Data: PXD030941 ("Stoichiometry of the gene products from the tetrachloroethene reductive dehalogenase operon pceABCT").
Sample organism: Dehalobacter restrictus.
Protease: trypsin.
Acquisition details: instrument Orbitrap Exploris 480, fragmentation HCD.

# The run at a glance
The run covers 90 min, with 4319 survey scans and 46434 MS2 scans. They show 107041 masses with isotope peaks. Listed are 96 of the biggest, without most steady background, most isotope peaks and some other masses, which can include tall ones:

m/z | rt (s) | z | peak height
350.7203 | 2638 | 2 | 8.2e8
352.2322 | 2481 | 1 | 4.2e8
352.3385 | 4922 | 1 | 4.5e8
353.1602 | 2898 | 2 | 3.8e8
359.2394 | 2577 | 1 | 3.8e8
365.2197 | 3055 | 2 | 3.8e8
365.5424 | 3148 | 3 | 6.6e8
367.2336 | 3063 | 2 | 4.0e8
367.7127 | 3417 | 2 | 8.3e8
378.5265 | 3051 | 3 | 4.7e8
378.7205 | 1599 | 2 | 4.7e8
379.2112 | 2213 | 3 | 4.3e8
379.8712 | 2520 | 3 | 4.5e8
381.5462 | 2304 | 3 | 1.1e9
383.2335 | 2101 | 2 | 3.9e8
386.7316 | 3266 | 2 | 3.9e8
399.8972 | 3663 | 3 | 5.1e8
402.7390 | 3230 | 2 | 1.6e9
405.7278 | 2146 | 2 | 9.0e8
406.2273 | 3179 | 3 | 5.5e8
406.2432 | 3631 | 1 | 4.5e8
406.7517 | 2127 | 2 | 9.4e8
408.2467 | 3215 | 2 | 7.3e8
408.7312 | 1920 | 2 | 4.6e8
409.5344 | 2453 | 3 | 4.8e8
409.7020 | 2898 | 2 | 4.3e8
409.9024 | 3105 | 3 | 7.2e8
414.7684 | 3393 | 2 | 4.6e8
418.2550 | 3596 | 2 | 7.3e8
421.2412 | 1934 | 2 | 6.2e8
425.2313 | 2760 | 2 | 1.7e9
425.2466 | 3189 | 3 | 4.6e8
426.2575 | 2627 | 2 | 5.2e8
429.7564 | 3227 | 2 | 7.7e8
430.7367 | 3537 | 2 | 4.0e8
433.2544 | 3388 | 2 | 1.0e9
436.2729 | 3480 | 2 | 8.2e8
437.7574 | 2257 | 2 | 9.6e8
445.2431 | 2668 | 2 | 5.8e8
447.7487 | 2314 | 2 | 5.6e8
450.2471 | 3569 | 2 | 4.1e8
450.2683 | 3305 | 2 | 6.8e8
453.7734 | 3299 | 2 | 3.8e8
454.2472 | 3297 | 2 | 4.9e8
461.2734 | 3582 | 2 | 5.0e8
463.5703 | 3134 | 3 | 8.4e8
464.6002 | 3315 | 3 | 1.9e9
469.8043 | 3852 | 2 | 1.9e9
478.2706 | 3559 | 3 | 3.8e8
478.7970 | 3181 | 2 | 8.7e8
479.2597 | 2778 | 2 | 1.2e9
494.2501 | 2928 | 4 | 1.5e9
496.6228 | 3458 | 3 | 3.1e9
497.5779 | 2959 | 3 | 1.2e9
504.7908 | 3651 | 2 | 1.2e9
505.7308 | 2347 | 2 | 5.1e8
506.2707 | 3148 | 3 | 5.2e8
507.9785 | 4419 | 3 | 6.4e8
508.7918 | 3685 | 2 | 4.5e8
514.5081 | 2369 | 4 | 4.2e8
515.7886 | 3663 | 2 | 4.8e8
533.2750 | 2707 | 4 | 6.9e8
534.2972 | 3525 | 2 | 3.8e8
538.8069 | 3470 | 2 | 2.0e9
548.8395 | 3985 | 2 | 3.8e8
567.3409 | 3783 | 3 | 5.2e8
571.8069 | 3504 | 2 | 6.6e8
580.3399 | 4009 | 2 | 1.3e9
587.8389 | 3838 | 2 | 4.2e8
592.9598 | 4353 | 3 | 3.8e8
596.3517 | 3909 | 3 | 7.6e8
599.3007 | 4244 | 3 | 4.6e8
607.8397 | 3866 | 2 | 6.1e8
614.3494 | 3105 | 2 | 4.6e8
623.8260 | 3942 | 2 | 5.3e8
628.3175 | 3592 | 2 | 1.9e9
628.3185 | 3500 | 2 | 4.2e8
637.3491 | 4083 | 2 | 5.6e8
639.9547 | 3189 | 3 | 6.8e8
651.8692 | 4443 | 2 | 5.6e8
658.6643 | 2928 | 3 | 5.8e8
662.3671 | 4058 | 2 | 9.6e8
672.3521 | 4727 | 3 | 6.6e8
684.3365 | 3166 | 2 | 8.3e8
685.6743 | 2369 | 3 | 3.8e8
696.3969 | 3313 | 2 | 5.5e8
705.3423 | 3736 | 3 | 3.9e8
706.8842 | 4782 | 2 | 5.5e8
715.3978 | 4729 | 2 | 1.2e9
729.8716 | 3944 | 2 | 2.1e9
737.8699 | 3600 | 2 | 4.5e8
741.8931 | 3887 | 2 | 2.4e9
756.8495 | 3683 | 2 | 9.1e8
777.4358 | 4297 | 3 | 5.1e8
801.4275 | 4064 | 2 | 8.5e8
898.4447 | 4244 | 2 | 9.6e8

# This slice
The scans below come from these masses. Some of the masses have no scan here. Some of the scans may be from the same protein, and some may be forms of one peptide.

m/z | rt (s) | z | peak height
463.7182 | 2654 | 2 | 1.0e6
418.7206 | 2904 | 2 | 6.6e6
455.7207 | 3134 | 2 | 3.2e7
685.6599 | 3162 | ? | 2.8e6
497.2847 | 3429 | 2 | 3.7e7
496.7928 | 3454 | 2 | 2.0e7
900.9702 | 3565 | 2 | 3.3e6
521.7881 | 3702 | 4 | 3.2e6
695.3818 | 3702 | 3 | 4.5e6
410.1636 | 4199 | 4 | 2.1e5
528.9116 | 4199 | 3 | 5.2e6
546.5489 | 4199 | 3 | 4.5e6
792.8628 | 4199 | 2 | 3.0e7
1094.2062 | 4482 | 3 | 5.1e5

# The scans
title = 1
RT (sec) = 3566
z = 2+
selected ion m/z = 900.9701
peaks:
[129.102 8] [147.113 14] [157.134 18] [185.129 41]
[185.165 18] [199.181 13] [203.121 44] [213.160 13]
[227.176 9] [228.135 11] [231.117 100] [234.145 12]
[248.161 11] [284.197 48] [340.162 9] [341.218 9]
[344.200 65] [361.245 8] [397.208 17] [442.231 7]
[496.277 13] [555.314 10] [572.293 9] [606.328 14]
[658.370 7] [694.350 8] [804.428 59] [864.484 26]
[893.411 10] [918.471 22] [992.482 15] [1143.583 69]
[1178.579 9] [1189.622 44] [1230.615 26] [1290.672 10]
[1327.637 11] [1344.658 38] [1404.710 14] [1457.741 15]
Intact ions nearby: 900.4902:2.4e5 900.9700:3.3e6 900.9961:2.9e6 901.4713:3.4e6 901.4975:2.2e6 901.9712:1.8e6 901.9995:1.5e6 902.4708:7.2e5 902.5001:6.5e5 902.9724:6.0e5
Putative IDs: {"MVIINSPQNPTGGMLTK": 0.99}
Labelled peaks:
129.102	y(1)-18
147.113	y(1)
185.165	internal-VI-28
199.181	internal-II-28
203.121	a(2)
213.160	internal-VI
227.176	internal-II
228.135	internal-IN
231.117	b(2)
248.161	y(2)
340.162	internal-PQN
341.218	internal-IIN
344.200	b(3)
361.245	y(3)
572.293	y(11)^2
606.328	y(6)
804.428	y(8)
918.471	y(9)
1143.583	y(11)
1178.579	b(11)-17
1230.615	y(12)
1327.637	y(13)-17
1344.658	y(13)
1457.741	y(14)

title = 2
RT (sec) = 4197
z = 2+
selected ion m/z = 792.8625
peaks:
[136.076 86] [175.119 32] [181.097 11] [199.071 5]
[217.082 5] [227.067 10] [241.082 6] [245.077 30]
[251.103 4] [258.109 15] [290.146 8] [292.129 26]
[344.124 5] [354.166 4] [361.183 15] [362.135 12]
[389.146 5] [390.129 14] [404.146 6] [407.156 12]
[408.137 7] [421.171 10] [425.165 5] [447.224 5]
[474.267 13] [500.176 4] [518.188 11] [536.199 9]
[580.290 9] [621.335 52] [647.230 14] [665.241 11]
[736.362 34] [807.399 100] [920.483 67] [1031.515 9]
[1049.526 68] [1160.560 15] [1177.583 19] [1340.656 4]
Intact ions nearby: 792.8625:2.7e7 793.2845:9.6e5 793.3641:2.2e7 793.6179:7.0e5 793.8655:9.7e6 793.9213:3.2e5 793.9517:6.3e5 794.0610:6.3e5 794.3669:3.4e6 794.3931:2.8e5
Putative IDs: {"EDYQEIADFLADR": 0.99}
Labelled peaks:
136.076	immonium Y
175.119	y(1)
217.082	a(2)
227.067	b(2)-18
245.077	b(2)
258.109	internal-QE
290.146	y(2)
292.129	internal-YQ
361.183	y(3)
390.129	b(3)-18
407.156	internal-DYQ
408.137	b(3)
421.171	internal-YQE
447.224	internal-IADF
474.267	y(4)
518.188	b(4)-18
536.199	b(4)
580.290	y(10)-18^2
621.335	y(5)
647.230	b(5)-18
665.241	b(5)
736.362	y(6)
807.399	y(7)
920.483	y(8)
1031.515	y(9)-18
1049.526	y(9)
1160.560	y(10)-17
1177.583	y(10)
1340.656	y(11)

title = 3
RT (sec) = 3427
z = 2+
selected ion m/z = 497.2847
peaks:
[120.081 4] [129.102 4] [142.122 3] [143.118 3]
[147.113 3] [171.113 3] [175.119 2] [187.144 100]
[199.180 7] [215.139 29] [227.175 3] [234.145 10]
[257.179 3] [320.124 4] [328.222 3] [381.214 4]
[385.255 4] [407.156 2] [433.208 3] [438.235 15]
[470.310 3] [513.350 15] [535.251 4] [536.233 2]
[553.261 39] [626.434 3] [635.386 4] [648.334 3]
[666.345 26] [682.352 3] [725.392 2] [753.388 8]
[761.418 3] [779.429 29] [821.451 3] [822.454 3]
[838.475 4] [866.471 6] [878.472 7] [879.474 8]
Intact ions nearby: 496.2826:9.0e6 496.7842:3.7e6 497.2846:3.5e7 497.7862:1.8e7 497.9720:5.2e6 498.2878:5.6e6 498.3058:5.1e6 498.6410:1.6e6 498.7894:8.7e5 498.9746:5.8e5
Putative IDs: {"TIILN[Deamidated]GFSK": 0.99}
Labelled peaks:
120.081	immonium F
129.102	y(1)-18
147.113	y(1)
187.144	a(2)
199.180	internal-II-28
215.139	b(2)
227.175	internal-II
234.145	y(2)
320.124	internal-N[Deamidated]GF
328.222	b(3)
381.214	y(3)
407.156	internal-N[Deamidated]GFS
433.208	internal-LN[Deamidated]GF
438.235	y(4)
535.251	y(5)-18
536.233	y(5)-17
553.261	y(5)
648.334	y(6)-18
666.345	y(6)
761.418	y(7)-18
779.429	y(7)

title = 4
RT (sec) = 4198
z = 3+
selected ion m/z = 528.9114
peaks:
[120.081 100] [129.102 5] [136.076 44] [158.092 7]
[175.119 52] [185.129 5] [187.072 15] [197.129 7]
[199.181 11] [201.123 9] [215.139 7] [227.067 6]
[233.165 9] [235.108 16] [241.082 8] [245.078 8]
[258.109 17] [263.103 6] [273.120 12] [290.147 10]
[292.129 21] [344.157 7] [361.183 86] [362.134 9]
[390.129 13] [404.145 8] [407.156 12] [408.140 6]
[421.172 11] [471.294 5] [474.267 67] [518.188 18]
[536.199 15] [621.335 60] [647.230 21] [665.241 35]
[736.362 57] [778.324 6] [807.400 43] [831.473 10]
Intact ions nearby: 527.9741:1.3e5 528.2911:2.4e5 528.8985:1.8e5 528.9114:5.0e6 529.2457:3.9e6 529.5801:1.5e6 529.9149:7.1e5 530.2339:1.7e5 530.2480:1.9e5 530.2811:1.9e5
Same neutral mass as scan 2, in a different charge state and at about the same time. Recurring here: scan 2's b(5), y(1), y(2), y(3), y(4), y(5), y(6) and y(7).
Putative IDs: {"EDYQEIADFLADR": 0.99}
Labelled peaks:
120.081	immonium F
136.076	immonium Y
158.092	y(1)-17
175.119	y(1)
185.129	internal-IA
187.072	internal-AD
227.067	b(2)-18
235.108	internal-DF-28
245.078	b(2)
258.109	internal-QE
263.103	internal-DF
273.120	y(2)-17
290.147	y(2)
292.129	internal-YQ
344.157	y(3)-17
361.183	y(3)
390.129	b(3)-18
407.156	internal-DYQ
408.140	b(3)
421.172	internal-YQE
474.267	y(4)
518.188	b(4)-18
536.199	b(4)
621.335	y(5)
647.230	b(5)-18
665.241	b(5)
736.362	y(6)
778.324	b(6)
807.400	y(7)

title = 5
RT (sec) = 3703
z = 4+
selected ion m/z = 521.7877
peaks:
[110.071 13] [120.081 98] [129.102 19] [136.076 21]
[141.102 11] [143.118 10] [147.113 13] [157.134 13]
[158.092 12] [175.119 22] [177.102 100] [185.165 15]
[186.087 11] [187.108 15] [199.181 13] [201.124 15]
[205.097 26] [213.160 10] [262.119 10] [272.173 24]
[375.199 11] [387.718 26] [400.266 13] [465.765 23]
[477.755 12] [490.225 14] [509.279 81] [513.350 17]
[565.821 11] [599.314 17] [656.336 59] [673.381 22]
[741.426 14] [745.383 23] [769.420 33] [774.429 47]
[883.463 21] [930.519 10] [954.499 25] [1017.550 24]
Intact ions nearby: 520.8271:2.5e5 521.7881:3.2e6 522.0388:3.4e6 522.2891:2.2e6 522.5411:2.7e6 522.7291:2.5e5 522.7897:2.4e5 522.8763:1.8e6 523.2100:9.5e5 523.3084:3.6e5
Putative IDs: {"DRIVDGLNAISGVTC[Carbamidomethyl]LKPR": 0.99}
Labelled peaks:
158.092	y(1)-17
175.119	y(1)
185.165	internal-IV-28
186.087	internal-NA
201.124	internal-IS
213.160	internal-IV
272.173	y(2)
387.718	y(6)^2
400.266	y(3)
465.765	y(8)^2
477.755	b(9)^2
509.279	y(9)^2
513.350	y(4)
565.821	y(10)^2
599.314	b(5)
656.336	b(6)
673.381	y(5)
741.426	a(7)
769.420	b(7)
774.429	y(6)
883.463	b(8)
930.519	y(8)
954.499	b(9)
1017.550	y(9)

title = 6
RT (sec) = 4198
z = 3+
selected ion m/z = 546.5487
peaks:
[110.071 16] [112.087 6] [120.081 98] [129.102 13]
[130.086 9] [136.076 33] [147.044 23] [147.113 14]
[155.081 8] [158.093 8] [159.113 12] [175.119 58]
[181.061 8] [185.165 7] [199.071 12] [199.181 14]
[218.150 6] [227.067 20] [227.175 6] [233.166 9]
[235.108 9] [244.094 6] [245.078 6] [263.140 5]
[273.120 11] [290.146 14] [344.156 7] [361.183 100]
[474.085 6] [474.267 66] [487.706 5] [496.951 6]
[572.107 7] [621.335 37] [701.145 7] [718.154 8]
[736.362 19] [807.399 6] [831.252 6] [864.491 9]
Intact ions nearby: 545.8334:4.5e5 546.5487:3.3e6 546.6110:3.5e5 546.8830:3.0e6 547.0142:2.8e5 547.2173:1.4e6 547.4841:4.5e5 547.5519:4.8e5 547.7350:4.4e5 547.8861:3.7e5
Compared with scan 4, the neutral mass is about 52.91 Da heavier. The peaks in common include that scan's b(2), y(1), y(2), y(3), y(4), y(5), y(6) and y(7). Moved by the same mass: scan 4's b(5) to 718.154.
Putative IDs: {"EDYQEIADFLADR, carrying an iron(III) ion in place of three protons (+52.911 Da) at an undetermined site": 0.90}
Labelled peaks:
112.087	immonium R-17
120.081	immonium F
136.076	immonium Y
158.093	y(1)-17
175.119	y(1)
227.067	b(2)-18
245.078	b(2)
273.120	y(2)-17
290.146	y(2)
344.156	y(3)-17
361.183	y(3)
474.085	internal-YQE[Cation:Fe]
474.267	y(4)
621.335	y(5)
718.154	b(5)
736.362	y(6)
807.399	y(7)

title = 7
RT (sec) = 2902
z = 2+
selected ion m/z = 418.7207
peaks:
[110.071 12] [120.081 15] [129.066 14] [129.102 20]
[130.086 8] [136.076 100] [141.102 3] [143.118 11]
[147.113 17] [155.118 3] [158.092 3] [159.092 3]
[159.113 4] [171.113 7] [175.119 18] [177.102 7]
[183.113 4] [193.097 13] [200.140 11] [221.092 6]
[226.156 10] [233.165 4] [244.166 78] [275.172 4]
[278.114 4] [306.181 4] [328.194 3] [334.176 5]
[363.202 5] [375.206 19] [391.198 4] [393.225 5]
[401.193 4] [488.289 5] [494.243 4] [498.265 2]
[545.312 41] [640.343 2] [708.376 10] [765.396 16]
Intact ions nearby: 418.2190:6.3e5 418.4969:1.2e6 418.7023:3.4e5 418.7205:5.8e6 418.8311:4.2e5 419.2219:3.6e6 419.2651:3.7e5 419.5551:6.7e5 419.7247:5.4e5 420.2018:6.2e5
Putative IDs: {"AGYGIMPK": 0.99}
Labelled peaks:
129.066	b(2)
129.102	y(1)-18
130.086	y(1)-17
136.076	immonium Y
143.118	internal-GI-28
147.113	y(1)
171.113	internal-GI
193.097	internal-GY-28
221.092	internal-GY
226.156	y(2)-18
244.166	y(2)
278.114	internal-GYG
334.176	internal-YGI
375.206	y(3)
391.198	internal-GYGI
488.289	y(4)
545.312	y(5)
708.376	y(6)
765.396	y(7)

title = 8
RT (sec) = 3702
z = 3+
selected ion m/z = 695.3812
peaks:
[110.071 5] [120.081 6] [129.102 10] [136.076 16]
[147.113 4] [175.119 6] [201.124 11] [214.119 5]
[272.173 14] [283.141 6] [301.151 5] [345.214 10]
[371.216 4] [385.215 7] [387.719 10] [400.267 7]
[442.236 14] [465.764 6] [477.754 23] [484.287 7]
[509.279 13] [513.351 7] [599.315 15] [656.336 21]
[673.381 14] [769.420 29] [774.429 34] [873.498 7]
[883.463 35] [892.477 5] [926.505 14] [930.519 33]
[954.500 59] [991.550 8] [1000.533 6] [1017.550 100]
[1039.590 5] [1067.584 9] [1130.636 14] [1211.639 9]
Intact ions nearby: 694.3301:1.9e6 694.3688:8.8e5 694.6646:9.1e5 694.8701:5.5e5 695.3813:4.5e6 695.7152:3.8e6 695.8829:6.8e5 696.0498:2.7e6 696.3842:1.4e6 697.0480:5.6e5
The same neutral mass as scan 5, at another charge and at about the same time. Recurring here: scan 5's y(4), y(5), y(6), y(6)^2, y(8), y(8)^2, y(9) and y(9)^2.
Putative IDs: {"DRIVDGLNAISGVTC[Carbamidomethyl]LKPR": 0.99}
Labelled peaks:
175.119	y(1)
201.124	internal-IS
272.173	y(2)
385.215	b(3)
387.719	y(6)^2
400.267	y(3)
442.236	b(8)^2
465.764	y(8)^2
477.754	b(9)^2
484.287	b(4)
509.279	y(9)^2
513.351	y(4)
599.315	b(5)
656.336	b(6)
673.381	y(5)
769.420	b(7)
774.429	y(6)
873.498	y(7)
883.463	b(8)
926.505	a(9)
930.519	y(8)
954.500	b(9)
1000.533	y(9)-17
1017.550	y(9)
1039.590	a(10)
1067.584	b(10)
1130.636	y(10)
1211.639	b(12)

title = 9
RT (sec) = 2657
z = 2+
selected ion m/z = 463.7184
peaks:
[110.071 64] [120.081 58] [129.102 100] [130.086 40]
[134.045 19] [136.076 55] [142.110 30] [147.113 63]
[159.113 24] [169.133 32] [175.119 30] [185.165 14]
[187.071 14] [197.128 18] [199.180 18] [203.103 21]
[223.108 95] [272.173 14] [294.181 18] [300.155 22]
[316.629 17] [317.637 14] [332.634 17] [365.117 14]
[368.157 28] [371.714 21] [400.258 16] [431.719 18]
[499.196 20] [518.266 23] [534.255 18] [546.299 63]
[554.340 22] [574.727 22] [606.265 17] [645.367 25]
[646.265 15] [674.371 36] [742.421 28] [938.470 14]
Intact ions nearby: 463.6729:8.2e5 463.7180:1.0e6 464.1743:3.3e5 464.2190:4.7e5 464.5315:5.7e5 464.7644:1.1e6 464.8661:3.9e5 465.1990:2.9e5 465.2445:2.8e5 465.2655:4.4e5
Putative IDs: {"M[Oxidation]DIQEFK": 0.90}
Labelled peaks:
120.081	immonium F
129.102	y(1)-18
130.086	y(1)-17
147.113	y(1)
294.181	y(2)
431.719	precursor-64^2
534.255	y(4)-17

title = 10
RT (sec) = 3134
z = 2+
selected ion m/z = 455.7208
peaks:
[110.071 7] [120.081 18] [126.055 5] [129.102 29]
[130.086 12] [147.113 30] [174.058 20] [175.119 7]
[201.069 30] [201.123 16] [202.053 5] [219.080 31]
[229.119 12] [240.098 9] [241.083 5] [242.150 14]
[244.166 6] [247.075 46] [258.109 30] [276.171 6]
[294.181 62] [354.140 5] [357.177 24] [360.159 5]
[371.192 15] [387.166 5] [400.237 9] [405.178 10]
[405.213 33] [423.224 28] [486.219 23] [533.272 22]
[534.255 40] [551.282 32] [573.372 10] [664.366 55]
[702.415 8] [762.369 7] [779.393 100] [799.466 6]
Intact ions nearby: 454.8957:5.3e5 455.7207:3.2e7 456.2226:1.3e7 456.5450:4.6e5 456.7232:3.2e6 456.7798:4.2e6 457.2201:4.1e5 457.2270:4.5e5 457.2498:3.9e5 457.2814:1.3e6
Putative IDs: {"MDIQEFK": 0.99}
Labelled peaks:
120.081	immonium F
129.102	y(1)-18
130.086	y(1)-17
147.113	y(1)
201.123	internal-DI-28
219.080	a(2)
229.119	internal-DI
240.098	internal-QE-18
242.150	internal-IQ
247.075	b(2)
258.109	internal-QE
276.171	y(2)-18
294.181	y(2)
357.177	internal-DIQ
360.159	b(3)
371.192	internal-IQE
387.166	internal-QEF-18
405.178	internal-QEF
405.213	y(3)-18
423.224	y(3)
486.219	internal-DIQE
533.272	y(4)-18
534.255	y(4)-17
551.282	y(4)
664.366	y(5)
762.369	y(6)-17
779.393	y(6)

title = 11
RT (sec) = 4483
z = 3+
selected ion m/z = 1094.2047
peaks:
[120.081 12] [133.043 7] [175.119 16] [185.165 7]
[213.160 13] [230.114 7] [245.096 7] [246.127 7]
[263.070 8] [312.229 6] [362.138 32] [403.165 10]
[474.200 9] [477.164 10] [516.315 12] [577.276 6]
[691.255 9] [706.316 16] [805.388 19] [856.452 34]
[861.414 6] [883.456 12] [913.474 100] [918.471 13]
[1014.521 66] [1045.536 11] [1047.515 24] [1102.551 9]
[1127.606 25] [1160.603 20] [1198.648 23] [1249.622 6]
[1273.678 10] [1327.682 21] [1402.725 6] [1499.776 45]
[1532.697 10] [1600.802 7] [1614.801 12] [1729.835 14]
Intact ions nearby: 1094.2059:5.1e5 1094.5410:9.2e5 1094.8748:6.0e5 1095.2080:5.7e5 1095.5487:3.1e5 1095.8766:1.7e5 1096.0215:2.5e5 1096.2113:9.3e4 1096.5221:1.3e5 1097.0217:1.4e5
Putative IDs: {"LVVNSTSC[Carbamidomethyl]LAGFTQMAC[Carbamidomethyl]IEALTGPQDEVLR": 0.99}
Labelled peaks:
120.081	immonium F
133.043	immonium C(cam)
175.119	y(1)
185.165	a(2)
213.160	b(2)
230.114	internal-TQ
312.229	b(3)
403.165	internal-C[Carbamidomethyl]IE
474.200	internal-AC[Carbamidomethyl]IE
516.315	y(4)
856.452	y(7)
861.414	b(8)
913.474	y(8)
1014.521	y(9)
1045.536	b(10)
1102.551	b(11)
1127.606	y(10)
1198.648	y(11)
1249.622	b(12)
1327.682	y(12)
1600.802	y(14)

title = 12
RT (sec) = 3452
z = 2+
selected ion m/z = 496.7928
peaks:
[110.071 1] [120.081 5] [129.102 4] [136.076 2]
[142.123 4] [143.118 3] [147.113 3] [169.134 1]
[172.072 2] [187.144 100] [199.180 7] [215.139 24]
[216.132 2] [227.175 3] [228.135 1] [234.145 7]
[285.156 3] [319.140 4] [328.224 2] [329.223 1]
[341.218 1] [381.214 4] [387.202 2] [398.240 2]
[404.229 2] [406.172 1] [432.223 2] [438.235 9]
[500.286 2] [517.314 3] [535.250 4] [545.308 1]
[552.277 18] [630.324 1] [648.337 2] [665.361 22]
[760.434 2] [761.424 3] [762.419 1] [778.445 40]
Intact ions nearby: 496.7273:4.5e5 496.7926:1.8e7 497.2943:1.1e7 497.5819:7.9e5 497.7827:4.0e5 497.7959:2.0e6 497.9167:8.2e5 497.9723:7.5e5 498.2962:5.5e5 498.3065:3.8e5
Relative to scan 3, the neutral mass is about 0.98 Da lighter. The peaks in common include that scan's b(2), b(3), y(1), y(2), y(3) and y(4). Moved by the same mass: that scan's y(5) to 552.277, y(6) to 665.361, y(7) to 778.445.
Putative IDs: {"TIILNGFSK": 0.99}
Labelled peaks:
120.081	immonium F
129.102	y(1)-18
147.113	y(1)
172.072	internal-NG
187.144	a(2)
199.180	internal-II-28
215.139	b(2)
216.132	y(2)-18
227.175	internal-II
228.135	internal-LN
234.145	y(2)
285.156	internal-LNG
319.140	internal-NGF
328.224	b(3)
341.218	internal-ILN
381.214	y(3)
398.240	internal-ILNG
406.172	internal-NGFS
432.223	internal-LNGF
438.235	y(4)
535.250	y(5)-17
552.277	y(5)
648.337	y(6)-17
665.361	y(6)
760.434	y(7)-18
761.424	y(7)-17
778.445	y(7)

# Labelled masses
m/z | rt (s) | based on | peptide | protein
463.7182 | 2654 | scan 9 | M[Oxidation]DIQEFK | Aminotransferase (A0A857DH78)
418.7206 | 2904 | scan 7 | AGYGIMPK | Aminotransferase (A0A857DH78)
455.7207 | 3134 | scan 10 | MDIQEFK | Aminotransferase (A0A857DH78)
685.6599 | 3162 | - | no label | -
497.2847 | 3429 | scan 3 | TIILN[Deamidated]GFSK | Aminotransferase (A0A857DH78)
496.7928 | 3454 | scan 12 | TIILNGFSK | Aminotransferase (A0A857DH78)
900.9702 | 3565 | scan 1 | MVIINSPQNPTGGMLTK | Aminotransferase (A0A857DH78)
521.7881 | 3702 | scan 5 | DRIVDGLNAISGVTC[Carbamidomethyl]LKPR | Aminotransferase (A0A857DH78)
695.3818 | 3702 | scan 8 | DRIVDGLNAISGVTC[Carbamidomethyl]LKPR | Aminotransferase (A0A857DH78)
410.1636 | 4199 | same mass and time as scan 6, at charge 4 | EDYQEIADFLADR and an iron(III) ion in place of three protons (+52.911 Da), position not fixed by the fragments | Aminotransferase (A0A857DH78)
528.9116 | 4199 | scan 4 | EDYQEIADFLADR | Aminotransferase (A0A857DH78)
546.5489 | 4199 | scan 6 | EDYQEIADFLADR with an iron(III) ion in place of three protons (+52.911 Da); the site is not settled | Aminotransferase (A0A857DH78)
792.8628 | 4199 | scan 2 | EDYQEIADFLADR | Aminotransferase (A0A857DH78)
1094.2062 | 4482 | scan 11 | LVVNSTSC[Carbamidomethyl]LAGFTQMAC[Carbamidomethyl]IEALTGPQDEVLR | Aminotransferase (A0A857DH78)

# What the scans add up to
- Scans 1, 2, 3, 4, 5, 6, 7, 8, 9, 10, 11 and 12: 7 peptides of Aminotransferase (GQ588_08620, A0A857DH78). These scans cover residues 153-159, 168-197, 229-237, 246-253, 262-291 and 301-319 of its 389 residues.